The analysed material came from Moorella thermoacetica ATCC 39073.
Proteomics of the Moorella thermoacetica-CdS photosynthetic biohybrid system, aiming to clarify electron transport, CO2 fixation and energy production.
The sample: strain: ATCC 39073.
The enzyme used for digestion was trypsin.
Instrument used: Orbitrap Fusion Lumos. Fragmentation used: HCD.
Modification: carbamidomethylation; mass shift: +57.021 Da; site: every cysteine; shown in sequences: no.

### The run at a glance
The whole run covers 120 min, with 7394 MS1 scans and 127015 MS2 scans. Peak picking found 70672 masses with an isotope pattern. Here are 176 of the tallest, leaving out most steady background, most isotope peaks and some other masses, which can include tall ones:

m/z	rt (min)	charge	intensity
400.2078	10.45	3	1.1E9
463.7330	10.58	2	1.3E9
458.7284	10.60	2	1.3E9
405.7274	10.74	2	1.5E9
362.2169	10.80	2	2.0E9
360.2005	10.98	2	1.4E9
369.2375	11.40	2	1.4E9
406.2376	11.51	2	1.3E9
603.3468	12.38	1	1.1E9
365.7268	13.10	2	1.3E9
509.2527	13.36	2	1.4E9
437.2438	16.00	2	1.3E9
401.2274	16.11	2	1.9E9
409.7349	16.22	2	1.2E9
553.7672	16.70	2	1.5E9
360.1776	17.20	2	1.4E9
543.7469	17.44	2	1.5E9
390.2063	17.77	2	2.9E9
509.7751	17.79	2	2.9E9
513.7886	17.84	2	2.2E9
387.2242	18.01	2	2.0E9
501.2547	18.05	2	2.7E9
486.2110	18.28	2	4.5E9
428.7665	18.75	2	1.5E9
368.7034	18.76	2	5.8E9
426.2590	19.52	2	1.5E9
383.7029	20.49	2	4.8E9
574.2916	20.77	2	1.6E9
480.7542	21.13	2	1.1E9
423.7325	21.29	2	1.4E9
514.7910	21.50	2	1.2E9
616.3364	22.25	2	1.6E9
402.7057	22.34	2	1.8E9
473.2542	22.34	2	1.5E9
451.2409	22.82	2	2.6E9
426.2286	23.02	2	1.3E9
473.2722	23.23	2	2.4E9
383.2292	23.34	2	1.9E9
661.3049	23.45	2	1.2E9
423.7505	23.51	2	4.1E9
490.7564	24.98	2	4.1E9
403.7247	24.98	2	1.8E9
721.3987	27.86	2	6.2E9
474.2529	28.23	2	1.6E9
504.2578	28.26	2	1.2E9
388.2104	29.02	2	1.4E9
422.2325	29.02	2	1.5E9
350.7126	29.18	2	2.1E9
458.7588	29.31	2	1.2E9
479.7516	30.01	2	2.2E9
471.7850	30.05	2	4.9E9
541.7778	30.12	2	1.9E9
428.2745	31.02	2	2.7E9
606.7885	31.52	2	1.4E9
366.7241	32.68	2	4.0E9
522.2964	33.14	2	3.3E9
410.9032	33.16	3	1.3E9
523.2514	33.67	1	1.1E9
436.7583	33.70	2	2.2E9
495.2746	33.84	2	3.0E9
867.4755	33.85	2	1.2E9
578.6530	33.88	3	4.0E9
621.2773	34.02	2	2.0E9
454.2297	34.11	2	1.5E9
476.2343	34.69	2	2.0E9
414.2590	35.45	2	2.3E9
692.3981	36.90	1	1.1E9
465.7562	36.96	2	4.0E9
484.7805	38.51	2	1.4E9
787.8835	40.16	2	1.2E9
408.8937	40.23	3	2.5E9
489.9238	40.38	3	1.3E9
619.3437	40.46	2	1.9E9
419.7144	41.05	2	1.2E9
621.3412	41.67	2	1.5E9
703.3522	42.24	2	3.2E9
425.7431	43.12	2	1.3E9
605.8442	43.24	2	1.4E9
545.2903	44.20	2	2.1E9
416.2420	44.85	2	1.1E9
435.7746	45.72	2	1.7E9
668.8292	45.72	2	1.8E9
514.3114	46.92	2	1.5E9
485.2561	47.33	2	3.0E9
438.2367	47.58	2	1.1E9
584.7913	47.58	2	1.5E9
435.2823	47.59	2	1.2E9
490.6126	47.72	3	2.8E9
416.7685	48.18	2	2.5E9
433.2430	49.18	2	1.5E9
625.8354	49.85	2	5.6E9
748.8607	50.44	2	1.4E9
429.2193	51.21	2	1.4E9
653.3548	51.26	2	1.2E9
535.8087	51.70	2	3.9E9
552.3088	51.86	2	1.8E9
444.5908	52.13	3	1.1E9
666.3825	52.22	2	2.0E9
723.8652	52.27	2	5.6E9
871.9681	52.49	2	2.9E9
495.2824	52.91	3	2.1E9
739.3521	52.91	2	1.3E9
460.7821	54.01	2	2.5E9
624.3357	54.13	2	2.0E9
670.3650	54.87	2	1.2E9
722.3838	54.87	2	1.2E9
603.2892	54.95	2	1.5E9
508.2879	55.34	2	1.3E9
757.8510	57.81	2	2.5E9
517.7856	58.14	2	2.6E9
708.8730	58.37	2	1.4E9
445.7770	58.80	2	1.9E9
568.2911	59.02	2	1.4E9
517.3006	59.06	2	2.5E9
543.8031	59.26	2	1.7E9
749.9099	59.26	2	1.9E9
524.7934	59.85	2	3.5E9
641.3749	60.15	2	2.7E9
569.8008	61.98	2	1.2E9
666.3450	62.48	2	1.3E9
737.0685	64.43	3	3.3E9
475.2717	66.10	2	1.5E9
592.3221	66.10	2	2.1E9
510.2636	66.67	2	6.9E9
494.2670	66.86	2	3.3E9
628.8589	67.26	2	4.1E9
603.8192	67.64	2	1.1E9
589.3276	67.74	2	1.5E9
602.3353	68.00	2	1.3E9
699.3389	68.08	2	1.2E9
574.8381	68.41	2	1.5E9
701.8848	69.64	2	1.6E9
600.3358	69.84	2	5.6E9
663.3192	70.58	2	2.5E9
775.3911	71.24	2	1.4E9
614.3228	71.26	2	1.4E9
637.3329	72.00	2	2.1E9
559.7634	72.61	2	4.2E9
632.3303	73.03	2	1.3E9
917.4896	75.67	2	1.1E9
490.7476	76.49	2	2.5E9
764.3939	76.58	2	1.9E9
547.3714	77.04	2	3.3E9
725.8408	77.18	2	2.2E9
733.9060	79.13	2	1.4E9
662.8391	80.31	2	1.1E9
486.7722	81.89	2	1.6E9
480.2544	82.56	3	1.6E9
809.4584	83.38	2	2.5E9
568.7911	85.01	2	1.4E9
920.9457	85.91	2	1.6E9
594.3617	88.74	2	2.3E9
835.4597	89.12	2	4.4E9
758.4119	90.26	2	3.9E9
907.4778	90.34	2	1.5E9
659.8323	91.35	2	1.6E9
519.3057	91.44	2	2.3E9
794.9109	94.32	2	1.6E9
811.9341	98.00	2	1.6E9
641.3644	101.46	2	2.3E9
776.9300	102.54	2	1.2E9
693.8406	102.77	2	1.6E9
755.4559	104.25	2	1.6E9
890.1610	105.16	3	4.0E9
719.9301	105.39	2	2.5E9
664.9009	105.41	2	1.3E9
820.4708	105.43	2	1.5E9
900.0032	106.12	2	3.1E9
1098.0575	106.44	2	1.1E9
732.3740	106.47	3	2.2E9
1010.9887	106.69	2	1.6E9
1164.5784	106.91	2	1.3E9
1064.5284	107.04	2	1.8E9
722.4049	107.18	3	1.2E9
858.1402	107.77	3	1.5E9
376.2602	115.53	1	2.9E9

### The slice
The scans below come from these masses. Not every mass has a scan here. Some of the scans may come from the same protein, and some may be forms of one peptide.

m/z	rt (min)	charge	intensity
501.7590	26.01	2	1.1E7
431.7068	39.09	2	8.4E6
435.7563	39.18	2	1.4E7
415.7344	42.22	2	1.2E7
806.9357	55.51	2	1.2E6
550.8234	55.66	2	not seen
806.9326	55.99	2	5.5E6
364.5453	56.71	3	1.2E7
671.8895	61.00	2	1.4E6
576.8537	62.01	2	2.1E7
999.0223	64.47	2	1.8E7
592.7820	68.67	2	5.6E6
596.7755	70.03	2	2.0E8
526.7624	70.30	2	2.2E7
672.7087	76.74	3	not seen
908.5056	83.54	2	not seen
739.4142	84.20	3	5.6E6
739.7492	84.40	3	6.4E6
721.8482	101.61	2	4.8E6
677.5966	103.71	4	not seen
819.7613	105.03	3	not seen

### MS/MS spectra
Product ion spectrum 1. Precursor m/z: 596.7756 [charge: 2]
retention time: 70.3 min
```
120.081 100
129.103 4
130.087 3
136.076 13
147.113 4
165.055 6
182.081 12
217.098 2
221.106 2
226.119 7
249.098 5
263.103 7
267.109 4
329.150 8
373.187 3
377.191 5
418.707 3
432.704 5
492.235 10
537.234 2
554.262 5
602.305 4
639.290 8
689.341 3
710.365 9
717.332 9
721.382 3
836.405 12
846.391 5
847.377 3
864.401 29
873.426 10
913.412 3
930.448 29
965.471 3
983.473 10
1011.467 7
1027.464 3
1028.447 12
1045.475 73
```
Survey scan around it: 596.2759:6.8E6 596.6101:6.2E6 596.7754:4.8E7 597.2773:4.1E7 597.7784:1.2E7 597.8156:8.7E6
Assignment: no peptide assigned

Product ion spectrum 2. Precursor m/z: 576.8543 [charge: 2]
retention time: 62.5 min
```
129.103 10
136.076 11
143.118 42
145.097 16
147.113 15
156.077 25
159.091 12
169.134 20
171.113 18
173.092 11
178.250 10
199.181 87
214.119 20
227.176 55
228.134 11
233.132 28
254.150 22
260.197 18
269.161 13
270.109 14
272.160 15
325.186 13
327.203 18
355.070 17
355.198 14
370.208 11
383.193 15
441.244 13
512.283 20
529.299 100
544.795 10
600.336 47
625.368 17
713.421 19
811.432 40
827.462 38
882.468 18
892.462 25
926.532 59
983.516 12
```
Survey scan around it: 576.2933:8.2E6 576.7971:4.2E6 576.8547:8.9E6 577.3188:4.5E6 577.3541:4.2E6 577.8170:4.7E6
Assignment: IIVNLAPGDIK (confident, 99%)
Source protein: Mg chelatase-related protein (Moth_1022, Q2RJQ3)
Ion assignments: 147.113 (y1), 260.197 (y2), 529.299 (y5), 600.336 (y6), 713.421 (y7), 827.462 (y8), 926.532 (y9), 227.176 (b2), 129.103 (y1-H2O), 199.181 (a2), 214.119 (internal VN), 228.134 (internal NL), 270.109 (internal PGD), 327.203 (internal IVN), 383.193 (internal PGDI)

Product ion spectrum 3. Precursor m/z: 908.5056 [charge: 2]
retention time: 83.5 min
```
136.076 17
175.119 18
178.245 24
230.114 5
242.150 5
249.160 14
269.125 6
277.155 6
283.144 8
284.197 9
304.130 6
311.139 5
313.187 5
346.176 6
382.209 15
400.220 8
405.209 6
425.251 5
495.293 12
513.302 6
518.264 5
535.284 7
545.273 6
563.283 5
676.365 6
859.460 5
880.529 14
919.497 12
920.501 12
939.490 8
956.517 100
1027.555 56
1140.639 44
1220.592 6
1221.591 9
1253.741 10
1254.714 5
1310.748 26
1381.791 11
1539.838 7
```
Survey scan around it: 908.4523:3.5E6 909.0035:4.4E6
Assignment: IYSAAGLLAPGQGLVTER (confident, 99%)
Source protein: Mg chelatase-related protein (Moth_1022, Q2RJQ3)
Ion assignments: 175.119 (y1), 405.209 (y3), 859.460 (y8), 956.517 (y9), 1027.555 (y10), 1140.639 (y11), 1310.748 (y13), 1381.791 (y14), 1539.838 (y16), 277.155 (b2), 563.283 (b6), 676.365 (b7), 939.490 (y9-NH3), 346.176 (b3-H2O), 545.273 (b6-H2O), 249.160 (a2), 535.284 (a6), 230.114 (internal SAA), 242.150 (internal AGL), 284.197 (internal GLL), 313.187 (internal AAGL), 136.076 (imm. Y)

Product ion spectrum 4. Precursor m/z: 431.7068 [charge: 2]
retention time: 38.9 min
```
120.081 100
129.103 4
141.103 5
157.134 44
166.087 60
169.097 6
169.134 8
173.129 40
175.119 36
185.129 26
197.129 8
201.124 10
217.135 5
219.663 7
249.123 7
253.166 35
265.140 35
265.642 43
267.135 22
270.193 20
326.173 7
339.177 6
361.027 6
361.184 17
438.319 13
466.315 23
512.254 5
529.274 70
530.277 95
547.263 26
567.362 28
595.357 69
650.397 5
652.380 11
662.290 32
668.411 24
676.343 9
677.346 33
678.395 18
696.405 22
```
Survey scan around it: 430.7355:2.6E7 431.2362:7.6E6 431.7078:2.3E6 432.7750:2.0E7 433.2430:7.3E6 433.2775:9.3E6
Assignment: SLDWGER (confident, 98%)
Source protein: Mg chelatase-related protein (Moth_1022, Q2RJQ3)
Ion assignments: 175.119 (y1), 361.184 (y3), 547.263 (y4), 662.290 (y5), 201.124 (b2), 173.129 (a2)

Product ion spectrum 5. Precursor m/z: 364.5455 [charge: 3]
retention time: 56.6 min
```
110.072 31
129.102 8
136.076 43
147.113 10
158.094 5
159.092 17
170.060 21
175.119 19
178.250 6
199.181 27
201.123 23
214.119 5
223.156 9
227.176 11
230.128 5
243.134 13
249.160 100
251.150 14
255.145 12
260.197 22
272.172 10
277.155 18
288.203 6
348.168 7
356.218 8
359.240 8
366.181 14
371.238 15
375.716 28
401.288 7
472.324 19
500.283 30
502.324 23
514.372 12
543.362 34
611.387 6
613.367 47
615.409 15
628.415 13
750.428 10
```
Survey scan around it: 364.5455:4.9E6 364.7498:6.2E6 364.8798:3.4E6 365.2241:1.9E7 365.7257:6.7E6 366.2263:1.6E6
Assignment: IDLHLEVPR (confident, 99%)
Source protein: Mg chelatase-related protein (Moth_1022, Q2RJQ3)
Ion assignments: 175.119 (y1), 272.172 (y2), 371.238 (y3), 500.283 (y4), 613.367 (y5), 750.428 (y6), 375.716 (y6 2+), 158.094 (y1-NH3), 255.145 (y2-NH3), 201.123 (a2), 366.181 (internal DLH), 110.072 (imm. H)

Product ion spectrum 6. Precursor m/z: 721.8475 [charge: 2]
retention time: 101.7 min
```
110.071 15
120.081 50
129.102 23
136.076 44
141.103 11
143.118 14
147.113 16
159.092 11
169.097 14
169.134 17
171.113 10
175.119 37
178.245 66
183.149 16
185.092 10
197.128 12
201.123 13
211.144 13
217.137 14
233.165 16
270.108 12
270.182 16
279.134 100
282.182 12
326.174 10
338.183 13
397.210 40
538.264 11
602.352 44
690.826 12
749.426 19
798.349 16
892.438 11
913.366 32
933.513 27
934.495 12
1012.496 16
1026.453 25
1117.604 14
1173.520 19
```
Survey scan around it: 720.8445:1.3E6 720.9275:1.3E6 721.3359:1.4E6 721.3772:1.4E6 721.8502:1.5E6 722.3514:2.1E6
Assignment: GVLFLDEMAEYR (fairly confident, 90%)
Source protein: Mg chelatase-related protein (Moth_1022, Q2RJQ3)
Ion assignments: 175.119 (y1), 338.183 (y2), 538.264 (y4), 798.349 (y6), 913.366 (y7), 1026.453 (y8), 1173.520 (y9), 270.182 (b3), 129.102 (a2), 120.081 (imm. F), 136.076 (imm. Y)

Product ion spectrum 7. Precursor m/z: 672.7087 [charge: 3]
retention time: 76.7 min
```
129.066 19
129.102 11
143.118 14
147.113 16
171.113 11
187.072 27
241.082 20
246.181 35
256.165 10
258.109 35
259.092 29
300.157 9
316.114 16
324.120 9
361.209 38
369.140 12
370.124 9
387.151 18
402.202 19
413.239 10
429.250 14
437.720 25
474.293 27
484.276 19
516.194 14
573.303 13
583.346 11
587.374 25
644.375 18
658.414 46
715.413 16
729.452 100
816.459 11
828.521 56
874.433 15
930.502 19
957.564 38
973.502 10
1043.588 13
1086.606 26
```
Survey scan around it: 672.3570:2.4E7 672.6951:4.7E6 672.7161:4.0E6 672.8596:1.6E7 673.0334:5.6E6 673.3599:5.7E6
Assignment: GLEIAAAGGHNILLIGSPGAGK (leaning, 70%)
Source protein: Mg chelatase-related protein (Moth_1022, Q2RJQ3), if the peptide is right
Ion assignments: 147.113 (y1), 429.250 (y5), 573.303 (y7), 171.113 (b2), 300.157 (b3), 413.239 (b4), 484.276 (b5), 129.102 (y1-H2O), 973.502 (b11-H2O), 143.118 (a2)
Likely also present: AGEEEVAALIDVK, 2+, precursor 672.35. Ions: 129.066 (b2), 246.181 (y2), 258.109 (b3), 361.209 (y3), 387.151 (b4), 474.293 (y4), 516.194 (b5), 587.374 (y5), 658.414 (y6), 729.452 (y7), 828.521 (y8), 957.564 (y9), 1086.606 (y10)

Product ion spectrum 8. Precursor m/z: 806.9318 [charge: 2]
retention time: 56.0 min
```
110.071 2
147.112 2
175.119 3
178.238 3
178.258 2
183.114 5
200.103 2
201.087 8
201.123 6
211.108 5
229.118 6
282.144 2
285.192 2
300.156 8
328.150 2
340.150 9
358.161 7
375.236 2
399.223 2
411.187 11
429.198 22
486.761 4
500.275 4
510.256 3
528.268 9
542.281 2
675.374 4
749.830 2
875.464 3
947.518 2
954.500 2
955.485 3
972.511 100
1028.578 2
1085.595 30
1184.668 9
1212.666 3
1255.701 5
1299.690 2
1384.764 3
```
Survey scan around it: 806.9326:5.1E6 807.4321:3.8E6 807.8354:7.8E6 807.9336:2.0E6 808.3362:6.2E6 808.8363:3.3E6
Assignment: EVEAVIPAENSVTVR (confident, 99%)
Source protein: Mg chelatase-related protein (Moth_1022, Q2RJQ3)
Ion assignments: 175.119 (y1), 375.236 (y3), 675.374 (y6), 875.464 (y8), 972.511 (y9), 486.761 (y9 2+), 1085.595 (y10), 1184.668 (y11), 1255.701 (y12), 229.118 (b2), 358.161 (b3), 429.198 (b4), 528.268 (b5), 954.500 (y9-H2O), 955.485 (y9-NH3), 211.108 (b2-H2O), 340.150 (b3-H2O), 411.187 (b4-H2O), 510.256 (b5-H2O), 201.123 (a2), 500.275 (a5), 201.087 (internal EA), 282.144 (internal VEA-H2O), 300.156 (internal VEA), 399.223 (internal VEAV)

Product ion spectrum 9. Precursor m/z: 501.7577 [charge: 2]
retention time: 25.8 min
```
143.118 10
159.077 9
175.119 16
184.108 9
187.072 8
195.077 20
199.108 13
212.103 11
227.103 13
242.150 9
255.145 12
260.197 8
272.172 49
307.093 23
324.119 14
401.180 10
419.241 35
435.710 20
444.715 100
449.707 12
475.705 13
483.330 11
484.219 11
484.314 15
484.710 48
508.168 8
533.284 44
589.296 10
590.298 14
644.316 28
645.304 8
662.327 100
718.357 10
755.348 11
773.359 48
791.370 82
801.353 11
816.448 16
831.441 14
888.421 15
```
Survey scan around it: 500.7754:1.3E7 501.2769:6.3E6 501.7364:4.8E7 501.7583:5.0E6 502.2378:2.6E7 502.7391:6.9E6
Assignment: GEGELQEIK (tentative, 50%); GEWIGERR (tentative, 40%)
More than one sequence is compatible with the scan.
Source protein: Mg chelatase-related protein (Moth_1022, Q2RJQ3), if the peptide is right
Ion assignments for the first candidate: 260.197 (y2), 816.448 (y7), 187.072 (b2), 159.077 (a2)
Likely also present: NPEENFPR, 2+, precursor 501.74. Ions: 175.119 (y1), 212.103 (b2), 272.172 (y2), 419.241 (y3), 533.284 (y4), 662.327 (y5), 791.370 (y6), 888.421 (y7)

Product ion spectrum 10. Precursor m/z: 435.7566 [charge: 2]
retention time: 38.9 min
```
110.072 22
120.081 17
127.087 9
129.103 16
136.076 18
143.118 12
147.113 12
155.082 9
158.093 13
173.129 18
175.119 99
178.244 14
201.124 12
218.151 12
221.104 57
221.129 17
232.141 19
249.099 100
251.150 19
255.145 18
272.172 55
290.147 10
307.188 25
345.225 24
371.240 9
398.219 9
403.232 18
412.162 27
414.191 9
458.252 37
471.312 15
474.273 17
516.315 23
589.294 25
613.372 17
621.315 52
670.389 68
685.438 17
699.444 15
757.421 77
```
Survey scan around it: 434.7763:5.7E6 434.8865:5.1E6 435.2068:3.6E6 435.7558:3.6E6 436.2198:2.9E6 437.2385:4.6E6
Assignment: LSGPLLDR (confident, 99%)
Source protein: Mg chelatase-related protein (Moth_1022, Q2RJQ3)
Ion assignments: 175.119 (y1), 290.147 (y2), 403.232 (y3), 516.315 (y4), 613.372 (y5), 307.188 (y5 2+), 670.389 (y6), 757.421 (y7), 201.124 (b2), 158.093 (y1-NH3), 173.129 (a2)

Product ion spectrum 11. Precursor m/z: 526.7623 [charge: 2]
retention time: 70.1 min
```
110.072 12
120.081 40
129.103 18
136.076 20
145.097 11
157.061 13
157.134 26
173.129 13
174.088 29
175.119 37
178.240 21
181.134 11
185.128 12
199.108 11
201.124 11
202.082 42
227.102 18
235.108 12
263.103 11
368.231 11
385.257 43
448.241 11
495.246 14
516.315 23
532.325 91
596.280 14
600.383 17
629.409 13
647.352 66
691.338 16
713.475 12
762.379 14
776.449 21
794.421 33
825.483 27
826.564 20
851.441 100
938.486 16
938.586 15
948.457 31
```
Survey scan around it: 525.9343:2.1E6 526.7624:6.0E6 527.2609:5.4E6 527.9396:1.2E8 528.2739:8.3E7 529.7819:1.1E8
Assignment: NSGFDFPLR (confident, 99%)
Source protein: Mg chelatase-related protein (Moth_1022, Q2RJQ3)
Ion assignments: 175.119 (y1), 385.257 (y3), 532.325 (y4), 647.352 (y5), 794.421 (y6), 851.441 (y7), 202.082 (b2), 368.231 (y3-NH3), 174.088 (a2), 235.108 (internal FD-CO), 263.103 (internal FD), 120.081 (imm. F)

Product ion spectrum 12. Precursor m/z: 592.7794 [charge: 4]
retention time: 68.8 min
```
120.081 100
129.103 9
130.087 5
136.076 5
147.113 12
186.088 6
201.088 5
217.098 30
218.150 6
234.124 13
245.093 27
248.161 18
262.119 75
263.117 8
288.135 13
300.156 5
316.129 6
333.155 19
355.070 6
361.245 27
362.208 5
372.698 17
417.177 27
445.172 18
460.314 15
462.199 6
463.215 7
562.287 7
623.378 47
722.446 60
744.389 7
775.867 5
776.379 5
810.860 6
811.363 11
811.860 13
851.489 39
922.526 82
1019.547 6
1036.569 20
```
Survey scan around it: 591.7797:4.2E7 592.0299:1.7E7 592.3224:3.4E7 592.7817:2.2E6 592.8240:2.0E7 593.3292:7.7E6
Assignment: unassigned
Seems to contain ions of: FNAEVYVLTK, 2+, precursor 592.32. Ions: 147.113 (y1), 248.161 (y2), 262.119 (b2), 333.155 (b3), 361.245 (y3), 460.314 (y4), 462.199 (b4), 623.378 (y5), 722.446 (y6), 851.489 (y7), 922.526 (y8), 1036.569 (y9)

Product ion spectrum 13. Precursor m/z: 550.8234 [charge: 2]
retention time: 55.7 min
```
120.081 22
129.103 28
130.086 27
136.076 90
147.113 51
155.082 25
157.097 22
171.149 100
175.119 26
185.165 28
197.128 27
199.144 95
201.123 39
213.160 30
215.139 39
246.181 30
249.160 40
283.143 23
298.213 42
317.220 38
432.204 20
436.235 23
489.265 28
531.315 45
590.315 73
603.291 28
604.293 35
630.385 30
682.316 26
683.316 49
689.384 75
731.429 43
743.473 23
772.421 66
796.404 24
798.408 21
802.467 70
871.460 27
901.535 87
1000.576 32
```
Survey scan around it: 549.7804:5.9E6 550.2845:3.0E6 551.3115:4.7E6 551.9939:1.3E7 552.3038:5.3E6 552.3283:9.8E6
Assignment: VGAELGVDIVK picked at isotope +1 (leaning, 80%)
Ion assignments: 147.113 (y1), 246.181 (y2), 630.385 (y6), 743.473 (y7), 1000.576 (y10), 157.097 (b2), 130.086 (y1-NH3), 129.103 (a2)

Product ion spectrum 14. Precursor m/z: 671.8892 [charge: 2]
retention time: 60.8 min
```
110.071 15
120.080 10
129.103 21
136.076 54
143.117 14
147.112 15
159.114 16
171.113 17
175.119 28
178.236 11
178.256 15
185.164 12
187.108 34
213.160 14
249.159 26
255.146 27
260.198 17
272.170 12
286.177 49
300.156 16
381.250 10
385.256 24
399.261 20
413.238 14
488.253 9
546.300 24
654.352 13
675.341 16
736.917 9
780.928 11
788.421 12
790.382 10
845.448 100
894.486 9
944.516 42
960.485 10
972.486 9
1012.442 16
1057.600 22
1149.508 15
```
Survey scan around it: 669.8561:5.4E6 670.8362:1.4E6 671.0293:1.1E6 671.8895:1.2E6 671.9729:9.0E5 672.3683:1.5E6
Assignment: SVVLVGLEGQSVR (confident, 99%)
Source protein: Mg chelatase-related protein (Moth_1022, Q2RJQ3)
Ion assignments: 175.119 (y1), 546.300 (y5), 675.341 (y6), 788.421 (y7), 845.448 (y8), 944.516 (y9), 1057.600 (y10), 187.108 (b2), 286.177 (b3), 399.261 (b4), 381.250 (b4-H2O), 159.114 (a2), 143.117 (internal GL-CO), 171.113 (internal GL), 185.164 (internal VL-CO), 213.160 (internal VL), 300.156 (internal GLE)

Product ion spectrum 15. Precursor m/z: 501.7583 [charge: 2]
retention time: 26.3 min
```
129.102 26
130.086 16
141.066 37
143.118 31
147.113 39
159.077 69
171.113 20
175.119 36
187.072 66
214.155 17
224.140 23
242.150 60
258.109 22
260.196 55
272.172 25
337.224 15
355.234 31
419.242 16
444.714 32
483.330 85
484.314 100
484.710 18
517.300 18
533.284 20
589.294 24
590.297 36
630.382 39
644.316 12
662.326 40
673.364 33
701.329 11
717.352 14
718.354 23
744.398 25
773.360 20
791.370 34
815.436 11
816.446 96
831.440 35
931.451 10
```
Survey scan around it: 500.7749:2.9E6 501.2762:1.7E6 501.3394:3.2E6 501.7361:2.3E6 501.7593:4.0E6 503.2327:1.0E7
Assignment: GEGELQEIK (confident, 99%)
Source protein: Mg chelatase-related protein (Moth_1022, Q2RJQ3)
Ion assignments: 147.113 (y1), 260.196 (y2), 517.300 (y4), 630.382 (y5), 816.446 (y7), 187.072 (b2), 129.102 (y1-H2O), 130.086 (y1-NH3), 159.077 (a2)
Likely also present: NPEENFPR, 2+, precursor 501.74. Ions: 175.119 (y1), 272.172 (y2), 419.242 (y3), 533.284 (y4), 662.326 (y5), 791.370 (y6)

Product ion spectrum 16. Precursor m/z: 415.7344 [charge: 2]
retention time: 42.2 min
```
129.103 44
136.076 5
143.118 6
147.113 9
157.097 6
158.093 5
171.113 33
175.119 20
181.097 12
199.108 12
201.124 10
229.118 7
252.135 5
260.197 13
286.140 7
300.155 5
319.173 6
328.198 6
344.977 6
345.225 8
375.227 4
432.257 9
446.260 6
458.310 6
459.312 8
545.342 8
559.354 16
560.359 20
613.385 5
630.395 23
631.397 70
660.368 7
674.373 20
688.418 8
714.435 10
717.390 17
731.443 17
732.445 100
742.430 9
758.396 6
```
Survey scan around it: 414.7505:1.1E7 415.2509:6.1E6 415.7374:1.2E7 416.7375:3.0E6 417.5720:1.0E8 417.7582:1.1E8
Assignment: GVDLADIK (confident, 99%)
Source protein: Mg chelatase-related protein (Moth_1022, Q2RJQ3)
Ion assignments: 147.113 (y1), 260.197 (y2), 375.227 (y3), 446.260 (y4), 559.354 (y5), 674.373 (y6), 157.097 (b2), 129.103 (a2)

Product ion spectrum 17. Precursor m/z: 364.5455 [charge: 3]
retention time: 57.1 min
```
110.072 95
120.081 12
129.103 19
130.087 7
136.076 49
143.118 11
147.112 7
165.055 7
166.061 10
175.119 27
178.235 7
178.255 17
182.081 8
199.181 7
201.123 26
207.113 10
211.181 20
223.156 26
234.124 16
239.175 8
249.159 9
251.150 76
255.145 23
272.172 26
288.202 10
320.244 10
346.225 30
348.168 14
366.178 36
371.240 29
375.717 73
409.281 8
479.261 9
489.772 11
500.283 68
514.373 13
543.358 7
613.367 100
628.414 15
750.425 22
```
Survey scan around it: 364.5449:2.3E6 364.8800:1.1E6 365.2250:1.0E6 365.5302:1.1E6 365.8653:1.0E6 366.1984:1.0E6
The same precursor as scan 5. The peaks in common include that scan's y1, y2, y3, y4, y5, y6 and y6 2+.
Assignment: IDLHLEVPR (confident, 99%)
Source protein: Mg chelatase-related protein (Moth_1022, Q2RJQ3)
Ion assignments: 175.119 (y1), 272.172 (y2), 371.240 (y3), 500.283 (y4), 613.367 (y5), 750.425 (y6), 375.717 (y6 2+), 489.772 (y8 2+), 479.261 (b4), 255.145 (y2-NH3), 201.123 (a2), 223.156 (internal LH-CO), 251.150 (internal LH), 366.178 (internal DLH), 110.072 (imm. H)

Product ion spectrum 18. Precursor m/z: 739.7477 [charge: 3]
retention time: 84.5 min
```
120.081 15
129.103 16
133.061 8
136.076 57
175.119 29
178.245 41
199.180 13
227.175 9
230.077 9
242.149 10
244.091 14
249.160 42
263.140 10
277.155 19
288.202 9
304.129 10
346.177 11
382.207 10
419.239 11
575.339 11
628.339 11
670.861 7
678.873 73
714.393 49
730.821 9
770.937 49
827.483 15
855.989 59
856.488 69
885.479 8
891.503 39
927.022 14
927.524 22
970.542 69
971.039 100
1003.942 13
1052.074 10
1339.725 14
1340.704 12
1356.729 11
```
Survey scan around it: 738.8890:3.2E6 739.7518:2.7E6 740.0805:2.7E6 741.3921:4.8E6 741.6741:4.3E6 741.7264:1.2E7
Assignment: IYSAAGLLAPGQGLVTERPFR picked at isotope +1 (confident, 99%)
Source protein: Mg chelatase-related protein (Moth_1022, Q2RJQ3)
Ion assignments: 175.119 (y1), 419.239 (y3), 575.339 (y4), 1356.729 (y12), 678.873 (y12 2+), 714.393 (y13 2+), 770.937 (y14 2+), 827.483 (y15 2+), 855.989 (y16 2+), 891.503 (y17 2+), 927.022 (y18 2+), 970.542 (y19 2+), 1052.074 (y20 2+), 277.155 (b2), 1339.725 (y12-NH3), 346.177 (b3-H2O), 249.160 (a2), 199.180 (internal LL-CO), 227.175 (internal LL), 242.149 (internal AGL), 120.081 (imm. F), 136.076 (imm. Y), 856.488 (y16 2+ M+1), 927.524 (y18 2+ M+1), 971.039 (y19 2+ M+1)

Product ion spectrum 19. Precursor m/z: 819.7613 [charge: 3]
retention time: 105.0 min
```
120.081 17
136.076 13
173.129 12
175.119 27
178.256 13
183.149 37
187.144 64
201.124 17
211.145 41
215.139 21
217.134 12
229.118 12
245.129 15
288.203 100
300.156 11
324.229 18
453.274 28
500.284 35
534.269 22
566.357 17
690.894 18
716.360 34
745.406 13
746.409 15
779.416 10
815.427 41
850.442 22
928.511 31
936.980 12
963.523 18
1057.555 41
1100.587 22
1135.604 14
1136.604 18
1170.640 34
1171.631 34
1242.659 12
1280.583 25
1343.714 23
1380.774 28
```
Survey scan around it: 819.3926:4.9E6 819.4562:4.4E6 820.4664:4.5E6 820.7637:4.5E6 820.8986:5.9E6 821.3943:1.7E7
Assignment: TIADLAGEETITAAHLAEAIQYR (fairly confident, 90%)
Source protein: Mg chelatase-related protein (Moth_1022, Q2RJQ3)
Ion assignments: 175.119 (y1), 779.416 (y6), 850.442 (y7), 963.523 (y8), 1100.587 (y9), 1171.631 (y10), 1242.659 (y11), 1343.714 (y12), 936.980 (y17 2+), 215.139 (b2), 187.144 (a2), 300.156 (internal IAD), 136.076 (imm. Y)

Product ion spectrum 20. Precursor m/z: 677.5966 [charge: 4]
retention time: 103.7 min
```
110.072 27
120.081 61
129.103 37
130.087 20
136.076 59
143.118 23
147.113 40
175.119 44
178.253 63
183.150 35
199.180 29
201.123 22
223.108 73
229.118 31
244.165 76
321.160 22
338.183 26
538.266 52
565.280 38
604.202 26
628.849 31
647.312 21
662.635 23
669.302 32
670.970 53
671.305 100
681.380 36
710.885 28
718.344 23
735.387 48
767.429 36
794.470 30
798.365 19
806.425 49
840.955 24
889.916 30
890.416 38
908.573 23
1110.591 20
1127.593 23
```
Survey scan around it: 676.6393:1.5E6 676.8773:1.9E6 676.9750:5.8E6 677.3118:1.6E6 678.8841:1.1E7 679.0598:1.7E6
Assignment: FPKPGEVSLATHGVLFLDEMAEYR picked at isotope +1 (fairly confident, 90%)
Source protein: Mg chelatase-related protein (Moth_1022, Q2RJQ3)
Ion assignments: 175.119 (y1), 338.183 (y2), 538.266 (y4), 669.302 (y5), 1127.593 (b11), 710.885 (b14 2+), 767.429 (b15 2+), 840.955 (b16 2+), 321.160 (y2-NH3), 1110.591 (b11-NH3), 110.072 (imm. H), 120.081 (imm. F), 136.076 (imm. Y)

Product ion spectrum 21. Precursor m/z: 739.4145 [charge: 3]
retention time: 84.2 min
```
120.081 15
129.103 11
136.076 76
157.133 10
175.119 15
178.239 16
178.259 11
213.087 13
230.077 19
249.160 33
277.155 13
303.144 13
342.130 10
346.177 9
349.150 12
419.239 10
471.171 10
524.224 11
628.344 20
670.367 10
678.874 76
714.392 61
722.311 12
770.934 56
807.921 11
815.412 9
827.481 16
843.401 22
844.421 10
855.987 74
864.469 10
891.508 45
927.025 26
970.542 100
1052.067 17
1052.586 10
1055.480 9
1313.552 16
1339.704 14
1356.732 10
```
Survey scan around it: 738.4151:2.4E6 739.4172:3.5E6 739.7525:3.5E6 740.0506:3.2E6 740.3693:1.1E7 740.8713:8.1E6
Against scan 3, the neutral mass is about 400.23 Da heavier. Shared peaks include scan 3's b2 and y1. Shifted by that mass: that scan's y9 to 1356.732 (y12 here).
Assignment: IYSAAGLLAPGQGLVTERPFR (confident, 99%)
Source protein: Mg chelatase-related protein (Moth_1022, Q2RJQ3)
Ion assignments: 175.119 (y1), 419.239 (y3), 1356.732 (y12), 678.874 (y12 2+), 714.392 (y13 2+), 770.934 (y14 2+), 827.481 (y15 2+), 855.987 (y16 2+), 891.508 (y17 2+), 927.025 (y18 2+), 970.542 (y19 2+), 1052.067 (y20 2+), 277.155 (b2), 1339.704 (y12-NH3), 670.367 (y12-NH3 2+), 346.177 (b3-H2O), 249.160 (a2), 120.081 (imm. F), 136.076 (imm. Y)

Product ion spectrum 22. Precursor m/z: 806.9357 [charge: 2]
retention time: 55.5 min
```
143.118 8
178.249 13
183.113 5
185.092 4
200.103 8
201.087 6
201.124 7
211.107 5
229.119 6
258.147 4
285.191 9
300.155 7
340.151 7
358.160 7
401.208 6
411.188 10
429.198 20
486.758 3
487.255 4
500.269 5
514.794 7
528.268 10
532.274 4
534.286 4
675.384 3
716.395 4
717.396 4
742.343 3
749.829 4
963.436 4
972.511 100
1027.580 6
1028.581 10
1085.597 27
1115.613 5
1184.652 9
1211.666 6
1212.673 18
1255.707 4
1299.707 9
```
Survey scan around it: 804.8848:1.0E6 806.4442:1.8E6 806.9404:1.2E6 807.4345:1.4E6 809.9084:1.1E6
Same precursor as scan 8. Shared peaks include that scan's b4, b5, y6, y9, y9 2+, y10, y11 and y12.
Assignment: EVEAVIPAENSVTVR (fairly confident, 90%)
Source protein: Mg chelatase-related protein (Moth_1022, Q2RJQ3)
Ion assignments: 675.384 (y6), 972.511 (y9), 486.758 (y9 2+), 1085.597 (y10), 1184.652 (y11), 1255.707 (y12), 229.119 (b2), 358.160 (b3), 429.198 (b4), 528.268 (b5), 211.107 (b2-H2O), 340.151 (b3-H2O), 411.188 (b4-H2O), 201.124 (a2), 500.269 (a5), 201.087 (internal EA), 300.155 (internal VEA), 487.255 (y9 2+ M+1)
Likely also present: AAGISPSPTLAIDAQAK, 2+, precursor 805.94. Ions: 200.103 (b3), 532.274 (y5), 716.395 (y7), 1027.580 (y10), 1211.666 (y12)

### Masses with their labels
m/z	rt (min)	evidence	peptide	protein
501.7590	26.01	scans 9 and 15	GEGELQEIK	Mg chelatase-related protein (Q2RJQ3)
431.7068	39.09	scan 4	SLDWGER	Mg chelatase-related protein (Q2RJQ3)
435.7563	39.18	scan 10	LSGPLLDR	Mg chelatase-related protein (Q2RJQ3)
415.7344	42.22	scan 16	GVDLADIK	Mg chelatase-related protein (Q2RJQ3)
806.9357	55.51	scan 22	EVEAVIPAENSVTVR	Mg chelatase-related protein (Q2RJQ3)
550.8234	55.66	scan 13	VGAELGVDIVK picked at isotope +1 (uncertain)	-
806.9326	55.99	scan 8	EVEAVIPAENSVTVR	Mg chelatase-related protein (Q2RJQ3)
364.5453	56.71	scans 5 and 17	IDLHLEVPR	Mg chelatase-related protein (Q2RJQ3)
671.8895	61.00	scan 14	SVVLVGLEGQSVR	Mg chelatase-related protein (Q2RJQ3)
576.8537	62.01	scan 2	IIVNLAPGDIK	Mg chelatase-related protein (Q2RJQ3)
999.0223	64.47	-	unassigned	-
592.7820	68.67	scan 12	unassigned	-
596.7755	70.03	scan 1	unassigned	-
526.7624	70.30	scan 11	NSGFDFPLR	Mg chelatase-related protein (Q2RJQ3)
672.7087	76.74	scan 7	GLEIAAAGGHNILLIGSPGAGK (uncertain)	Mg chelatase-related protein (Q2RJQ3), if the peptide is right
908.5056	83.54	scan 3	IYSAAGLLAPGQGLVTER	Mg chelatase-related protein (Q2RJQ3)
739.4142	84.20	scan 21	IYSAAGLLAPGQGLVTERPFR	Mg chelatase-related protein (Q2RJQ3)
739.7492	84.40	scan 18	IYSAAGLLAPGQGLVTERPFR picked at isotope +1	Mg chelatase-related protein (Q2RJQ3)
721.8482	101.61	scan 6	GVLFLDEMAEYR	Mg chelatase-related protein (Q2RJQ3)
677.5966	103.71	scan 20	FPKPGEVSLATHGVLFLDEMAEYR picked at isotope +1	Mg chelatase-related protein (Q2RJQ3)
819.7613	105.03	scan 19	TIADLAGEETITAAHLAEAIQYR	Mg chelatase-related protein (Q2RJQ3)

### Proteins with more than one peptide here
- Scans 2, 3, 4, 5, 6, 8, 10, 11, 14, 15, 16, 17, 18, 19, 20, 21 and 22: 14 peptides of Mg chelatase-related protein (Moth_1022, Q2RJQ3). These scans cover residues 7-19, 54-62, 64-74, 170-178, 190-197, 251-271, 288-311, 377-393, 398-412 and 479-508 of its 509 residues. Scans 7 and 9 may belong here too.